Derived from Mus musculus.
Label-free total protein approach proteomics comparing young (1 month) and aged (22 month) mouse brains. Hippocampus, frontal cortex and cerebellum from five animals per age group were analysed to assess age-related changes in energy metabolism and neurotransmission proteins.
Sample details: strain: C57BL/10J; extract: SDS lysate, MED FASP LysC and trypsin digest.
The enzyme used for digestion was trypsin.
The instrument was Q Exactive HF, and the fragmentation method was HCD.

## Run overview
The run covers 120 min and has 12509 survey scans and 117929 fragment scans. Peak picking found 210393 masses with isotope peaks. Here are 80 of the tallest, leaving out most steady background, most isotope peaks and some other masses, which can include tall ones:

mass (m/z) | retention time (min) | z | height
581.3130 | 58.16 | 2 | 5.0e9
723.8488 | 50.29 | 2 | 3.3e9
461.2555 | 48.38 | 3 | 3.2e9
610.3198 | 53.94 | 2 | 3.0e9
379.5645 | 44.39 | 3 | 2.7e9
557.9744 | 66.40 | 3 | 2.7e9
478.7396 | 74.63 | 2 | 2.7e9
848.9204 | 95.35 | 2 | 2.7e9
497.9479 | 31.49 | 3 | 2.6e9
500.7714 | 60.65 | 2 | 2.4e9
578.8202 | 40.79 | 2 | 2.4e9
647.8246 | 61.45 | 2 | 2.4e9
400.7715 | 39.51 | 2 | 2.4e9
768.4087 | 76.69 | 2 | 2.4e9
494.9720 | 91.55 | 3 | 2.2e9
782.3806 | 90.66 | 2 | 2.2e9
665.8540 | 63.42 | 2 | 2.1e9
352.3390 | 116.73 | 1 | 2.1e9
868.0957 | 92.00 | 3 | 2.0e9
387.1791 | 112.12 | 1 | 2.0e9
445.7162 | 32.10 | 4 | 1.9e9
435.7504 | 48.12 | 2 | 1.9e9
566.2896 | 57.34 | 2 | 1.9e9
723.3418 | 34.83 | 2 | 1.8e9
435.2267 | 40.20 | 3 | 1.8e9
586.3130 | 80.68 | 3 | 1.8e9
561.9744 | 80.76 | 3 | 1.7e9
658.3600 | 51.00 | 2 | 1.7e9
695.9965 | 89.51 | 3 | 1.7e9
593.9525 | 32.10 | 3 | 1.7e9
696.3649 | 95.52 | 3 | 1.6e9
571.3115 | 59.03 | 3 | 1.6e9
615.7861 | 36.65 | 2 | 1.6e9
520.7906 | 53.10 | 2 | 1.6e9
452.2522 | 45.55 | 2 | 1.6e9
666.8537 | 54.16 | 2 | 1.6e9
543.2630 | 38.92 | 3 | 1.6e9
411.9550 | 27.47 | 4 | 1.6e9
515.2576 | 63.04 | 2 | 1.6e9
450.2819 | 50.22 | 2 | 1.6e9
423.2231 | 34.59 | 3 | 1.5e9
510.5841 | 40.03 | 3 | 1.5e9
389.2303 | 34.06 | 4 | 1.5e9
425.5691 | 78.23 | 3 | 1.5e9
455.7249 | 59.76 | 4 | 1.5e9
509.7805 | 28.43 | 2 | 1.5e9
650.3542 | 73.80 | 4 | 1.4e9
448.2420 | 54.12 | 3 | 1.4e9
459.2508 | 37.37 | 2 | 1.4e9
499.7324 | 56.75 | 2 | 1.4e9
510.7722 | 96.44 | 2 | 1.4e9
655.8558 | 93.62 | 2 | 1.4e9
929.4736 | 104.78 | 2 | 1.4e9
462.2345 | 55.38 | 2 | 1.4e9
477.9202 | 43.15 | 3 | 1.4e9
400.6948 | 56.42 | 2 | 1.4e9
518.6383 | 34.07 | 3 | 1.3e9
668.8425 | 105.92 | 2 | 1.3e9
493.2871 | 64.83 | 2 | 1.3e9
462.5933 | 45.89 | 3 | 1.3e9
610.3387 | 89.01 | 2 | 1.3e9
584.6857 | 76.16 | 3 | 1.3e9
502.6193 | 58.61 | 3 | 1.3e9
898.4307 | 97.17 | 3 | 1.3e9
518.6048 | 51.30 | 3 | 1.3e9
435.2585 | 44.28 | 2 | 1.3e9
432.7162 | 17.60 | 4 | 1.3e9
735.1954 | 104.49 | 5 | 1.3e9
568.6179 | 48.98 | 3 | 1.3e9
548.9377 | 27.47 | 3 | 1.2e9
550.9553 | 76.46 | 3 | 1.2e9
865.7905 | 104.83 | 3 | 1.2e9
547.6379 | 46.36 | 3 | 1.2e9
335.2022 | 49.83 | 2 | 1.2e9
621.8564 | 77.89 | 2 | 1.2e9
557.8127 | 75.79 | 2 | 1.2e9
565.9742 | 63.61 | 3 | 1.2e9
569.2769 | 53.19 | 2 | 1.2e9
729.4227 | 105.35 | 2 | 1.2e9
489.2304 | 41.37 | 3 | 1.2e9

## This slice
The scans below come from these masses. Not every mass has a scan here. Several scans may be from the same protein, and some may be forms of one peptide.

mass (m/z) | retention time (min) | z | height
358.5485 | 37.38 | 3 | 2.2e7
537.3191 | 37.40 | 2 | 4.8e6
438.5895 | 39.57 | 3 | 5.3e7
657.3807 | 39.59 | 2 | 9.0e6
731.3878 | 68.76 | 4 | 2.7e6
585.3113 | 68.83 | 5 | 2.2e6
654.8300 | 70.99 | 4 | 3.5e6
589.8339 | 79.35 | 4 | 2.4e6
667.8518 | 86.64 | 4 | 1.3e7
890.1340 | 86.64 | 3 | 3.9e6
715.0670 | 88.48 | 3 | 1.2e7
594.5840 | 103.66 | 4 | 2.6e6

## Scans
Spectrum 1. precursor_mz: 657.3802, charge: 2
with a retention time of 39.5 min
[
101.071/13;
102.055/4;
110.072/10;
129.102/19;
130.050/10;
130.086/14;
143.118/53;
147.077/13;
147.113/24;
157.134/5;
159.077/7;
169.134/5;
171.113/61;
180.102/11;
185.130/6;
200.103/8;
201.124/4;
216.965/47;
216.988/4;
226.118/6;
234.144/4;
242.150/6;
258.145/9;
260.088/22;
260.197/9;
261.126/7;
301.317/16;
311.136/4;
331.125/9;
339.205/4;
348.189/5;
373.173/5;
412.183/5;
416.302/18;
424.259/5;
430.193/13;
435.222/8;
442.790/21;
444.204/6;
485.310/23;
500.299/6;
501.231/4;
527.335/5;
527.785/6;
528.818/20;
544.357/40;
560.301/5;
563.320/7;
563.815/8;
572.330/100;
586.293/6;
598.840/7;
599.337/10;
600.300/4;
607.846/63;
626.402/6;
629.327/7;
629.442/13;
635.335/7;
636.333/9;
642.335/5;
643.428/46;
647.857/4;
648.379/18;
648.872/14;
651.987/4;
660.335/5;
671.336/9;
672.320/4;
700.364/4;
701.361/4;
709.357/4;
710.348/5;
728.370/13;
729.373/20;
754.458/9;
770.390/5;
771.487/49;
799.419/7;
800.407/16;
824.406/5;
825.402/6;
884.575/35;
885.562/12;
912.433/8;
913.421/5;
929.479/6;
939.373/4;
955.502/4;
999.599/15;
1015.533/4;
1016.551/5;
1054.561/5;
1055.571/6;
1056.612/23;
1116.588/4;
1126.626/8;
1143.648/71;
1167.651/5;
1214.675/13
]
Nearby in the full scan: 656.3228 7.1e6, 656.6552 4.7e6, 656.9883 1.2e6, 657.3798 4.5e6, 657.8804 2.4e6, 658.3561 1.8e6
Ion assignments: 101.07 -> imm Q, 129.10 -> y1-H2O, 130.09 -> y1-NH3, 143.12 -> a2, 147.11 -> y1, 159.08 -> internal AS, 171.11 -> b2, 242.15 -> internal LQ, 258.15 -> b3, 260.09 -> internal SGD, 260.20 -> y2, 331.13 -> internal ASGD, 373.17 -> internal SGDL, 412.18 -> b5-H2O, 416.30 -> y3, 430.19 -> b5, 442.79 -> y7 2+, 500.30 -> y8 2+, 527.34 -> y4-NH3, 527.79 -> b10 2+, 528.82 -> y9 2+, 544.36 -> y4, 563.32 -> y10-H2O 2+, 563.82 -> y10-NH3 2+, 572.33 -> y10 2+, 598.84 -> y11-H2O 2+, 599.34 -> y11-NH3 2+, 607.85 -> y11 2+, 626.40 -> y5-NH3, 643.43 -> y5, 648.38 -> precursor-H2O 2+, 648.87 -> precursor-NH3 2+, 671.34 -> b7, 754.46 -> y6-NH3, 770.39 -> b8, 771.49 -> y6, 884.58 -> y7, 999.60 -> y8, 1054.56 -> b10, 1055.57 -> b10 13C, 1056.61 -> y9, 1126.63 -> y10-NH3, 1143.65 -> y10, 1167.65 -> b11, 1214.68 -> y11
Putative peptide: VASGDLQVQRLK - 99%

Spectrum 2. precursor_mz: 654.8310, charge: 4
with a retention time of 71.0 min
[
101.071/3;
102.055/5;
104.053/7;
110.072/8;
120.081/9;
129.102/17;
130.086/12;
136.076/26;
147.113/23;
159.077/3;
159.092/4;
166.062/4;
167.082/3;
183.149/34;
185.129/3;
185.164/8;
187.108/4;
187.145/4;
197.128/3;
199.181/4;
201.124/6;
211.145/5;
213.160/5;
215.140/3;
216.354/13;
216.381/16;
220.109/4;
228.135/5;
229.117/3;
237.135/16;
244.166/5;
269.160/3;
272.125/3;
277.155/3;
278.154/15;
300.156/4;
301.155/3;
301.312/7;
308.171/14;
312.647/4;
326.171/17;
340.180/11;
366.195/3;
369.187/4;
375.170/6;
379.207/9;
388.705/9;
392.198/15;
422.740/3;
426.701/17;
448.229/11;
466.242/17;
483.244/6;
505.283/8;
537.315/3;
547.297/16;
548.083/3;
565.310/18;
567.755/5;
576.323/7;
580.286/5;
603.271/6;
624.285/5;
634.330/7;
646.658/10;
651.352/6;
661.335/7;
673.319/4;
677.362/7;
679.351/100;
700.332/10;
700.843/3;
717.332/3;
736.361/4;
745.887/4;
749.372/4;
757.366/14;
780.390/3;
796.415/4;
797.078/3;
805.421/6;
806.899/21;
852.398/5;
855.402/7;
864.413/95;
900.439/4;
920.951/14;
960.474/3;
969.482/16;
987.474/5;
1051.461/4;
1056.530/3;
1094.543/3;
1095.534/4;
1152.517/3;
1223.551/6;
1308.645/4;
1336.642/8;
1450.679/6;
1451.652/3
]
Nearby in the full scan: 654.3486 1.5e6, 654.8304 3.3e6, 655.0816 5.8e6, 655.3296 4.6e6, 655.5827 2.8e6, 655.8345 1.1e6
Ion assignments: 104.05 -> imm M, 110.07 -> imm H, 129.10 -> y1-H2O, 130.09 -> y1-NH3, 136.08 -> imm Y, 147.11 -> y1, 159.08 -> internal AS, 183.15 -> internal PI-CO, 185.13 -> internal AL, 187.11 -> internal SV, 201.12 -> internal ID-CO, 211.15 -> internal PI, 228.14 -> internal LN, 229.12 -> internal ID, 237.14 -> b2, 278.15 -> y2, 308.17 -> b3, 326.17 -> internal PID, 340.18 -> b7 2+, 366.20 -> y7-NH3 2+, 375.17 -> y3-NH3, 379.21 -> b4, 388.71 -> b8 2+, 392.20 -> y3, 448.23 -> b5-H2O, 466.24 -> b5, 505.28 -> y4, 537.32 -> a6, 547.30 -> b6-H2O, 565.31 -> b6, 576.32 -> y5, 646.66 -> y18 3+, 661.34 -> b7-H2O, 677.36 -> y6, 679.35 -> b7, 757.37 -> y14 2+, 780.39 -> b23 3+, 805.42 -> y8, 806.90 -> y15 2+, 855.40 -> y16-H2O 2+, 864.41 -> y16 2+, 920.95 -> y17 2+, 960.47 -> y18-H2O 2+, 969.48 -> y18 2+, 1056.53 -> b21 2+, 1094.54 -> y11-H2O
Putative peptide: VHAASVNPIDVNMRSGYGATALNMK - 99%

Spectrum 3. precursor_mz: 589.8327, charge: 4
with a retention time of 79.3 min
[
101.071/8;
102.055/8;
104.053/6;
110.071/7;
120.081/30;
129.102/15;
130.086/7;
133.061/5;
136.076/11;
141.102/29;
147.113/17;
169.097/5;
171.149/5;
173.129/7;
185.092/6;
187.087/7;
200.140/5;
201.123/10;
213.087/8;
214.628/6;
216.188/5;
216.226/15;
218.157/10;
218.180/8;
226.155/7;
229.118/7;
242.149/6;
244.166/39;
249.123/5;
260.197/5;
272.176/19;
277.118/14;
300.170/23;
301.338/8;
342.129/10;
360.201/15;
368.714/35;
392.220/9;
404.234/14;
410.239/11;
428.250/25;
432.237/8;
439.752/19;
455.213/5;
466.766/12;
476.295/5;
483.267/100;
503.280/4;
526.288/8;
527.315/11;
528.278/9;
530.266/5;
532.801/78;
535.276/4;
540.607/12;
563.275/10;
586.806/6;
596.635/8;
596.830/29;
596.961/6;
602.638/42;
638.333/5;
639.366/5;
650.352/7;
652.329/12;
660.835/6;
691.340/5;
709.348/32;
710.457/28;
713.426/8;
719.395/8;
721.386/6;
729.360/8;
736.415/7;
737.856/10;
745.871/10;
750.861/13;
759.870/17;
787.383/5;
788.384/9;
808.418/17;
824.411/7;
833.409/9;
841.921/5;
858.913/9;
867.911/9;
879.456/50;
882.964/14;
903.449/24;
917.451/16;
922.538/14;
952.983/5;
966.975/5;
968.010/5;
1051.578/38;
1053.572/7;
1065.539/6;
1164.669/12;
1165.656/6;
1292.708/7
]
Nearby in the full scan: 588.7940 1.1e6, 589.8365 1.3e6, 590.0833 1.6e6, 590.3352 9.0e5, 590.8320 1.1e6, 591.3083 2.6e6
Ion assignments: 101.07 -> imm Q, 102.06 -> imm E, 130.09 -> y3 3+, 201.12 -> a2, 229.12 -> b2, 342.13 -> internal PDE, 360.20 -> y7-NH3 2+, 368.71 -> y7 2+, 404.23 -> y8 2+, 428.25 -> internal LQVS, 439.75 -> y9 2+, 455.21 -> internal LPDE, 483.27 -> y10 2+, 526.29 -> b9 2+, 532.80 -> y11 2+, 596.83 -> y12 2+, 639.37 -> y6, 710.46 -> b6, 719.40 -> y7-NH3, 736.42 -> y7, 922.54 -> b8, 1051.58 -> b9, 1164.67 -> b10, 1292.71 -> b11
Putative peptide: VELRVLPDELQVSAAPPGPRGR - 99%
Probably co-isolated: LWASAFGGEIK, 2+, precursor 589.81. Ions: 147.11 -> y1, 260.20 -> y2, 300.17 -> b2, 503.28 -> y5, 650.35 -> y6, 721.39 -> y7, 808.42 -> y8, 879.46 -> y9, 1065.54 -> y10

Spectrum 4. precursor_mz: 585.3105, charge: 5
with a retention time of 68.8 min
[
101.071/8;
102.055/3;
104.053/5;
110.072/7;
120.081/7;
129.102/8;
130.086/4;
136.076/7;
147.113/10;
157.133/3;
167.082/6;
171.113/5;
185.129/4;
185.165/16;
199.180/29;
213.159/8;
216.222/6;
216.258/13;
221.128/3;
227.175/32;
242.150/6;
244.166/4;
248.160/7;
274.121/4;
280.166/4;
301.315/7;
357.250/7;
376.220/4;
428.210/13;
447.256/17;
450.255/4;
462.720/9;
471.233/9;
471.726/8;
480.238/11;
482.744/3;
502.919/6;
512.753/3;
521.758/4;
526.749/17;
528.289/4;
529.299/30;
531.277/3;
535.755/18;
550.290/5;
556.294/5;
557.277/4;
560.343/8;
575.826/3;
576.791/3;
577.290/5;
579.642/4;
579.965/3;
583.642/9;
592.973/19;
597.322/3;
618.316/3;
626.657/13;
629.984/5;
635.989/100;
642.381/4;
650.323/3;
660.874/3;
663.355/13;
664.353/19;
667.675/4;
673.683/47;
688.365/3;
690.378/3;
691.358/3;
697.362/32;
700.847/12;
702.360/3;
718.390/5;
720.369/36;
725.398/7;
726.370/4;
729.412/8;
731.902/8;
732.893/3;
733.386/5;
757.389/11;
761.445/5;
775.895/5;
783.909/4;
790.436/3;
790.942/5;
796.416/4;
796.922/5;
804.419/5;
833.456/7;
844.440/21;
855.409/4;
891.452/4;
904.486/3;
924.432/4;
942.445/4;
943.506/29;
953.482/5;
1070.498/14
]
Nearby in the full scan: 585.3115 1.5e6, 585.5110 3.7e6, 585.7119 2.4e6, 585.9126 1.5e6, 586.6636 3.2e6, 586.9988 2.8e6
Ion assignments: 101.07 -> imm Q, 102.06 -> imm E, 110.07 -> imm H, 129.10 -> y1-H2O, 130.09 -> y1-NH3, 147.11 -> y1, 242.15 -> internal ALG, 248.16 -> y2, 274.12 -> internal LGC, 376.22 -> y3, 447.26 -> y4, 531.28 -> b15 3+, 550.29 -> b16 3+, 560.34 -> y5, 592.97 -> b17 3+, 635.99 -> b18 3+, 663.36 -> y6, 673.68 -> b19 3+, 697.36 -> b20 3+, 702.36 -> y7-H2O, 720.37 -> y7, 731.90 -> b14 2+, 796.42 -> b15 2+, 796.92 -> b15 2+ 13C, 833.46 -> y8, 904.49 -> y9, 953.48 -> b18 2+
Putative peptide: GRQAATSPSRLTVHEGQELALGCLAQTK - 99%

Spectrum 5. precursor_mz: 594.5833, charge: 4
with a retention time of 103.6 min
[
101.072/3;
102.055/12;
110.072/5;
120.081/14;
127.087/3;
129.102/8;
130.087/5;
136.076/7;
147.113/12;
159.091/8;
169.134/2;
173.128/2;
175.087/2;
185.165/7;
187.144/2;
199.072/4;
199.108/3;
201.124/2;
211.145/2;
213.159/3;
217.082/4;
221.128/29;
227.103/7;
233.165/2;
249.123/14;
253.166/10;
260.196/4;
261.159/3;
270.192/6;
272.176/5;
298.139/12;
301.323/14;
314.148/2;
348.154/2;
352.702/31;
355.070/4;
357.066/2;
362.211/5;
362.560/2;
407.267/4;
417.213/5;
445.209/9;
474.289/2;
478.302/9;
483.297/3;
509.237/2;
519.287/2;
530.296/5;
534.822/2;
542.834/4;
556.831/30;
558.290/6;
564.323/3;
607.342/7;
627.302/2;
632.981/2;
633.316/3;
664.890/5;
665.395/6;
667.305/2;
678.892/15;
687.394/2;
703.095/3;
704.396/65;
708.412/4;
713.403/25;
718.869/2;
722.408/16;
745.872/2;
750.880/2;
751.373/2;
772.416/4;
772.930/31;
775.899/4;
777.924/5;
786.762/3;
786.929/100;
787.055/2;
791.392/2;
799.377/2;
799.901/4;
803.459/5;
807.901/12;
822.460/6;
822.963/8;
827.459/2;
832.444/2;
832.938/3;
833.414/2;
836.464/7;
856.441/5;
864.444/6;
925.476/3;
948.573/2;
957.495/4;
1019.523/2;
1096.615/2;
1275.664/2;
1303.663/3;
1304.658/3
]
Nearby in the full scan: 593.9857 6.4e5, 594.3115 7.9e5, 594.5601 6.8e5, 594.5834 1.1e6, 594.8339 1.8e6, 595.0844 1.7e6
Ion assignments: 102.06 -> imm E, 120.08 -> imm F, 127.09 -> b2-NH3 2+, 129.10 -> y1-H2O, 130.09 -> y1-NH3, 147.11 -> y1, 185.17 -> internal VI-CO, 199.07 -> internal SE-H2O, 199.11 -> internal PE-CO, 213.16 -> internal VI, 217.08 -> internal SE, 221.13 -> internal TF-CO, 227.10 -> internal PE, 233.17 -> internal FL-CO, 249.12 -> internal TF, 253.17 -> b2-NH3, 260.20 -> y2, 261.16 -> internal FL, 270.19 -> b2, 298.14 -> internal PEA, 348.15 -> internal EAF, 352.70 -> y6 2+, 407.27 -> y3, 445.21 -> internal PEAF, 474.29 -> b8-H2O 2+, 478.30 -> y4, 483.30 -> b8 2+, 556.83 -> b9 2+, 558.29 -> internal PEAFL, 607.34 -> y5, 678.89 -> b11 2+, 704.40 -> y6, 713.40 -> b12-H2O 2+, 722.41 -> b12 2+, 777.92 -> b13-H2O 2+, 786.93 -> b13 2+, 803.46 -> y7, 827.46 -> b14-H2O 2+, 836.46 -> b14 2+
Putative peptide: IRPVIERTFPFSEVPEAFLK - 99%

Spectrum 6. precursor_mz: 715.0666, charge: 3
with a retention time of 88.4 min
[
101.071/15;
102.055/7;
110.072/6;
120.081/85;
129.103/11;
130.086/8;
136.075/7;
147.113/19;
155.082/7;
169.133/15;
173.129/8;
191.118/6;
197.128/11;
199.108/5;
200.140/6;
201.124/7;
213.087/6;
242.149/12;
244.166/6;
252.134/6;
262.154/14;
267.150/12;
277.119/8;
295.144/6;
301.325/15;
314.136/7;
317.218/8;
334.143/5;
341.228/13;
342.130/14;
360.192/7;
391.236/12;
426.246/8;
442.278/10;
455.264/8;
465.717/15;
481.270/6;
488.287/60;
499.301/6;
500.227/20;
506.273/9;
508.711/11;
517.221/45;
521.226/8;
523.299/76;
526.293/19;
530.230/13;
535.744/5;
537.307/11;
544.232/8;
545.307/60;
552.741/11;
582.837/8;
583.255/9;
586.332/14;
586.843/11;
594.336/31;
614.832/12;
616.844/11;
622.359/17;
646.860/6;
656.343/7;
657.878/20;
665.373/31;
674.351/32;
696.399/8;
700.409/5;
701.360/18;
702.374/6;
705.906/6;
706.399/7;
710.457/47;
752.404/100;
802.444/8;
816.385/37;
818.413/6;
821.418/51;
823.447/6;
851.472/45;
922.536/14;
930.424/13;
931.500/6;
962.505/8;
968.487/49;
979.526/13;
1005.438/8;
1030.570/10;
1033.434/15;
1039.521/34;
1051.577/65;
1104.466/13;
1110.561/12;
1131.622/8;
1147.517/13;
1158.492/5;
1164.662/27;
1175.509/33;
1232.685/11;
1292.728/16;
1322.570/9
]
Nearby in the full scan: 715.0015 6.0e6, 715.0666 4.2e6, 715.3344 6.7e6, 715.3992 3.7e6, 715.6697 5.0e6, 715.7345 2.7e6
Compared with scan 3, the neutral mass is about 213.12 Da lighter. The peaks in common include that scan's b6, b8, b9, b9 2+, b10 and b11. Moved by the same mass, divided by the ion's charge: that scan's y6 to 426.25 (y4 here), y7 to 523.30 (y5 here), y7 2+ to 262.15 (y5 2+ here).
Ion assignments: 101.07 -> imm Q, 102.06 -> imm E, 201.12 -> a2, 252.13 -> internal PPG, 262.15 -> y5 2+, 342.13 -> internal PDE, 426.25 -> y4, 506.27 -> y5-NH3, 523.30 -> y5, 526.29 -> b9 2+, 582.84 -> b10 2+, 594.34 -> y6, 646.86 -> b11 2+, 665.37 -> y7, 696.40 -> b12 2+, 710.46 -> b6, 752.40 -> y8, 802.44 -> b15-NH3 2+, 823.45 -> y16 2+, 851.47 -> y9, 922.54 -> b8, 962.51 -> y10-NH3, 979.53 -> y10, 1051.58 -> b9, 1164.66 -> b10, 1292.73 -> b11
Putative peptide: VELRVLPDELQVSAAPPGPR - 99%

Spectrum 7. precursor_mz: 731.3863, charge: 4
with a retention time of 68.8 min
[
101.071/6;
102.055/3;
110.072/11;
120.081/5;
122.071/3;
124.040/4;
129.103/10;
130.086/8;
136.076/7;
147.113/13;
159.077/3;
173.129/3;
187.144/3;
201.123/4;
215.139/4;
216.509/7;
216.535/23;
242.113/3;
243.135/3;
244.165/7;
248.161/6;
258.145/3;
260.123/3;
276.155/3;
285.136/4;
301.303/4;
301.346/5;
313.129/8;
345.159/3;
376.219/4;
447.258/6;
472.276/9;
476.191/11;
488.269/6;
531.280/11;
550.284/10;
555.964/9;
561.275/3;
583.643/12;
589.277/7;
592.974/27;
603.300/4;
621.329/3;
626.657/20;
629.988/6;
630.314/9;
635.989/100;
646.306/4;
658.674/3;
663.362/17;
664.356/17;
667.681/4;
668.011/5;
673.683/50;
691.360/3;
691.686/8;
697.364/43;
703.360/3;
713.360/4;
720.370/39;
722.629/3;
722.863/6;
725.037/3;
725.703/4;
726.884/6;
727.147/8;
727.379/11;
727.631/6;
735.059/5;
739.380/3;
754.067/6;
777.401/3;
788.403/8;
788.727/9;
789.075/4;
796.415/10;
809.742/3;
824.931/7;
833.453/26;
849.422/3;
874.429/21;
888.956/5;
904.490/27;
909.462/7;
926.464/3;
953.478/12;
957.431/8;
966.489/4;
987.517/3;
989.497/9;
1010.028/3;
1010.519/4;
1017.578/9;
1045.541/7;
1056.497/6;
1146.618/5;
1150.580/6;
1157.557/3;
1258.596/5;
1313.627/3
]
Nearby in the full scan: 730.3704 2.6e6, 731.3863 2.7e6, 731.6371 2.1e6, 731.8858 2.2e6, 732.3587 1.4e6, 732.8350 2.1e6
The same neutral mass as scan 4, in a different charge state and at about the same time. Recurring here: scan 4's b20 3+, y1, y2, y3, y4, y7, y8 and y9.
Ion assignments: 101.07 -> imm Q, 102.06 -> imm E, 110.07 -> imm H, 129.10 -> y1-H2O, 130.09 -> y1-NH3, 147.11 -> y1, 173.13 -> internal TV-CO, 187.14 -> internal LT-CO, 201.12 -> internal TV, 215.14 -> internal LT, 242.11 -> internal ATS-H2O, 243.14 -> internal EL, 248.16 -> y2, 260.12 -> internal ATS, 345.16 -> internal ALGC, 376.22 -> y3, 447.26 -> y4, 488.27 -> b14 3+, 531.28 -> b15 3+, 550.28 -> b16 3+, 592.97 -> b17 3+, 635.99 -> b18 3+, 673.68 -> b19 3+, 697.36 -> b20 3+, 720.37 -> y7, 726.88 -> precursor-H2O 4+, 735.06 -> b21 3+, 754.07 -> b22 3+, 788.40 -> b23 3+, 796.42 -> b15 2+, 824.93 -> b16 2+, 833.45 -> y8, 888.96 -> b17 2+, 904.49 -> y9, 953.48 -> b18 2+, 1010.03 -> b19 2+, 1017.58 -> y10, 1045.54 -> b20 2+, 1146.62 -> y11
Putative peptide: GRQAATSPSRLTVHEGQELALGCLAQTK - 99%

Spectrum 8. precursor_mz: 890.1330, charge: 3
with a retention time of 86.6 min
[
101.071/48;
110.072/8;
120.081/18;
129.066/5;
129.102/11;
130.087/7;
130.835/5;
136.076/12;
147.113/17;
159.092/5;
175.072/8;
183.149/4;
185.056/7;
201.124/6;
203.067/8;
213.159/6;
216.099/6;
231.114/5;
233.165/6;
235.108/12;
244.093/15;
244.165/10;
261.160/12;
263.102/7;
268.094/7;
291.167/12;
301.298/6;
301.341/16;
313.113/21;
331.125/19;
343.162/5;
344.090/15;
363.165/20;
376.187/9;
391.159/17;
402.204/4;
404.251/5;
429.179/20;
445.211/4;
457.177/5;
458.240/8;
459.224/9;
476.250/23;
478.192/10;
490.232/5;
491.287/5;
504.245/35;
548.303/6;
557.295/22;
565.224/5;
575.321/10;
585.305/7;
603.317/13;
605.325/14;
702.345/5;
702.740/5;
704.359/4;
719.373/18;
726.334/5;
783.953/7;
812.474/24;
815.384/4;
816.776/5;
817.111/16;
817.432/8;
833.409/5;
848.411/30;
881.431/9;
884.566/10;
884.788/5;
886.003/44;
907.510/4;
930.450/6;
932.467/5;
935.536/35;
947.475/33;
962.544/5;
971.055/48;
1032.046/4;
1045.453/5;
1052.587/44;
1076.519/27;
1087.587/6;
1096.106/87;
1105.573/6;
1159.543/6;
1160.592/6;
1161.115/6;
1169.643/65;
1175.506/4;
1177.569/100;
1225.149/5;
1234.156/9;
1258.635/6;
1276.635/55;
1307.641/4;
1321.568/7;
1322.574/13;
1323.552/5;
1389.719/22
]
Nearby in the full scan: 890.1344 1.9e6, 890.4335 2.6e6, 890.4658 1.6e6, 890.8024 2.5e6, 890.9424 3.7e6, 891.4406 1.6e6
Ion assignments: 101.07 -> imm Q, 120.08 -> imm F, 129.10 -> y1-H2O, 130.09 -> y1-NH3, 136.08 -> imm Y, 147.11 -> y1, 175.07 -> a2, 185.06 -> b2-H2O, 203.07 -> b2, 216.10 -> internal ASG, 313.11 -> b3-H2O, 331.13 -> b3, 363.17 -> internal SQF, 478.19 -> b4, 565.22 -> b5, 783.95 -> y14 2+, 812.47 -> y15 2+, 884.57 -> y7, 886.00 -> y16 2+, 935.54 -> y17 2+, 962.54 -> y18-NH3 2+, 971.06 -> y18 2+, 1045.45 -> b9, 1052.59 -> y19 2+, 1087.59 -> y20-NH3 2+, 1096.11 -> y20 2+, 1161.12 -> y21-NH3 2+, 1169.64 -> y21 2+, 1225.15 -> y22-NH3 2+
Putative peptide: DSQFSYAVFGPRVASGDLQVQRLK - 90%
Probably co-isolated: GADFLVTEVENGGSLGSK, 2+, precursor 890.44. Ions: 129.07 -> b2, 244.09 -> b3, 291.17 -> y3, 391.16 -> b4, 404.25 -> y4, 504.25 -> b5, 548.30 -> y6, 603.32 -> b6, 605.33 -> y7, 704.36 -> b7, 719.37 -> y8, 833.41 -> b8, 848.41 -> y9, 932.47 -> b9, 947.48 -> y10, 1076.52 -> y11, 1177.57 -> y12, 1276.64 -> y13, 1389.72 -> y14

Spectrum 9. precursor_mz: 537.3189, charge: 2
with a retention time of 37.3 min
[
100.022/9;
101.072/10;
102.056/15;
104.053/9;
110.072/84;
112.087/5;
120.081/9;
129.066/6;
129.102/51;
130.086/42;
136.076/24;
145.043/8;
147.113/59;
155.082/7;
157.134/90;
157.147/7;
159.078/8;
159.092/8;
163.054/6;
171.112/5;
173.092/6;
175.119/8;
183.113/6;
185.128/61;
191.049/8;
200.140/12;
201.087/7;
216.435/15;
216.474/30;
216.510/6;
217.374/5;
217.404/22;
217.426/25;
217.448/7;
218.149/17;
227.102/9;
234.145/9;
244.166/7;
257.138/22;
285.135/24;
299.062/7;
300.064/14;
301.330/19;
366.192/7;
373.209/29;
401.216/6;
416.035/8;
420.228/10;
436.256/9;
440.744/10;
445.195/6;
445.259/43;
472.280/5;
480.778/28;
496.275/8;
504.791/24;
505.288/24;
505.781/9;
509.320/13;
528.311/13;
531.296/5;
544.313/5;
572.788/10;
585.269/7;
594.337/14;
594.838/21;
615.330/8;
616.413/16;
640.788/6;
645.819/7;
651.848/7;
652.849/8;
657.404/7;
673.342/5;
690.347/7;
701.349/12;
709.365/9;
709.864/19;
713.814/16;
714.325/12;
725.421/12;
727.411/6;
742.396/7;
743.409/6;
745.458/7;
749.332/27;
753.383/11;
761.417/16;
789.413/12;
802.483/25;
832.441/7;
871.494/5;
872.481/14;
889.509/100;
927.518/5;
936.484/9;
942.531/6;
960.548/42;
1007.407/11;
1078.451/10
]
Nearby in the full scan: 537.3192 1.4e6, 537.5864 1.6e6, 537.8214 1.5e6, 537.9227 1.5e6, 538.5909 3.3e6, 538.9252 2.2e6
Ion assignments: 102.06 -> imm E, 112.09 -> imm R-NH3, 129.10 -> y1-H2O, 130.09 -> y1-NH3, 147.11 -> y1, 157.13 -> a2, 185.13 -> b2, 234.15 -> y2, 244.17 -> a3, 436.26 -> y8-H2O 2+, 445.26 -> y8 2+, 480.78 -> y9 2+, 528.31 -> precursor-H2O 2+, 616.41 -> y5, 727.41 -> b7, 745.46 -> y6, 802.48 -> y7, 871.49 -> y8-H2O, 872.48 -> y8-NH3, 889.51 -> y8, 927.52 -> b9, 942.53 -> y9-H2O, 960.55 -> y9
Putative peptide: LASGELRLSK - 99%
Probably co-isolated: HFVGM(ox)LPEK, 2+, precursor 537.28. Ions: 285.14 -> b2, 373.21 -> y3, 690.35 -> y6, 701.35 -> b6, 789.41 -> y7, 936.48 -> y8

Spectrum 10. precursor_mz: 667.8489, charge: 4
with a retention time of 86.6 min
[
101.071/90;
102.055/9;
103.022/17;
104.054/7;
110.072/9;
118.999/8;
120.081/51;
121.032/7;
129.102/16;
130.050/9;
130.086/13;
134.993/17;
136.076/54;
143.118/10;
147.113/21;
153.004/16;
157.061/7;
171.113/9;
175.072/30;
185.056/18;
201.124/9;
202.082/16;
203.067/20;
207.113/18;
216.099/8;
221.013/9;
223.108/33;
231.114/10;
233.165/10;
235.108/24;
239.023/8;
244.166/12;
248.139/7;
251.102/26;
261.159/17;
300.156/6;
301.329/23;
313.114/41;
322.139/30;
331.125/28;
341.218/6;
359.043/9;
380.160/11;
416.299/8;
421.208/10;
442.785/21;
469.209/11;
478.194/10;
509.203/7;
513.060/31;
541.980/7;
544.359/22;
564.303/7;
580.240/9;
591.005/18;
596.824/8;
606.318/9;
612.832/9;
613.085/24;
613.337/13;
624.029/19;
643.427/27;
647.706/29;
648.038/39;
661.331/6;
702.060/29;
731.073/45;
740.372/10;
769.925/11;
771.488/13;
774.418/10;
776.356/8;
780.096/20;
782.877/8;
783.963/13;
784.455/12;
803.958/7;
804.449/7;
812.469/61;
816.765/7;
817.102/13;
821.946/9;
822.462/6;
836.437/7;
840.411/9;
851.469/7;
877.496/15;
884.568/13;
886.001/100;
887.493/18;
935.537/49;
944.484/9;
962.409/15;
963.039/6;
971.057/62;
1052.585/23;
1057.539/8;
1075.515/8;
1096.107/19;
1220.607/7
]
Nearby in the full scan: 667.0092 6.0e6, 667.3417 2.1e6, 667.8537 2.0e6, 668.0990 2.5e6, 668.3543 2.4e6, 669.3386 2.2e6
The same neutral mass as scan 8, at another charge and at about the same time. Shared peaks include that scan's y7, y14 2+, y15 2+, y16 2+, y17 2+, y18 2+, y19 2+ and y20 2+.
Ion assignments: 101.07 -> imm Q, 120.08 -> imm F, 129.10 -> y1-H2O, 130.09 -> y1-NH3, 136.08 -> imm Y, 143.12 -> internal AV-CO, 147.11 -> y1, 171.11 -> internal AV, 175.07 -> a2, 185.06 -> b2-H2O, 203.07 -> b2, 207.11 -> internal FS-CO, 216.10 -> internal SQ, 223.11 -> internal SY-CO, 235.11 -> internal FS, 251.10 -> internal SY, 313.11 -> b3-H2O, 322.14 -> internal SYA, 331.13 -> b3, 341.22 -> internal LQV, 416.30 -> y3, 421.21 -> internal SYAV, 442.79 -> y7 2+, 469.21 -> internal FSYA, 478.19 -> b4, 541.98 -> y15 3+, 544.36 -> y4, 591.01 -> y16 3+, 624.03 -> y17 3+, 643.43 -> y5, 647.71 -> y18 3+, 648.04 -> y18 3+ 13C, 702.06 -> y19 3+, 731.07 -> y20 3+, 771.49 -> y6, 780.10 -> y21 3+, 783.96 -> y14 2+, 803.96 -> y15-NH3 2+, 812.47 -> y15 2+, 877.50 -> y16-NH3 2+, 884.57 -> y7, 886.00 -> y16 2+, 935.54 -> y17 2+, 971.06 -> y18 2+, 1052.59 -> y19 2+, 1096.11 -> y20 2+
Putative peptide: DSQFSYAVFGPRVASGDLQVQRLK - 99%

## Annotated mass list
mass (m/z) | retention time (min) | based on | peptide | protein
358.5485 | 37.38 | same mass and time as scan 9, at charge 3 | LASGELRLSK | Igsf8
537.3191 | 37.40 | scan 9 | LASGELRLSK | Igsf8
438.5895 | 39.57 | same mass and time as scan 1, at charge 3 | VASGDLQVQRLK | Igsf8
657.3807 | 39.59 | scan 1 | VASGDLQVQRLK | Igsf8
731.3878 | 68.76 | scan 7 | GRQAATSPSRLTVHEGQELALGCLAQTK | Igsf8
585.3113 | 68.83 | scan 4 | GRQAATSPSRLTVHEGQELALGCLAQTK | Igsf8
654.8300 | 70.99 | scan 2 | VHAASVNPIDVNMRSGYGATALNMK | Rtn4ip1
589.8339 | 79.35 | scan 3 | VELRVLPDELQVSAAPPGPRGR | Igsf8
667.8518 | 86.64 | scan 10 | DSQFSYAVFGPRVASGDLQVQRLK | Igsf8
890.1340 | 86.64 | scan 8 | DSQFSYAVFGPRVASGDLQVQRLK | Igsf8
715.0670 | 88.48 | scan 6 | VELRVLPDELQVSAAPPGPR | Igsf8
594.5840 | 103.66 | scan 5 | IRPVIERTFPFSEVPEAFLK | Rtn4ip1

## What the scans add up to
- Scans 1, 3, 4, 6, 7, 8, 9 and 10: 6 peptides of Immunoglobulin superfamily member 8 (Igsf8, Q8R366). These scans cover residues 81-104, 142-189 and 236-245 of its 611 residues.
- Scans 2 and 5: 2 peptides of NAD(P)H oxidoreductase RTN4IP1, mitochondrial (Rtn4ip1, Q924D0). These scans cover residues 78-102 and 362-381 of its 396 residues.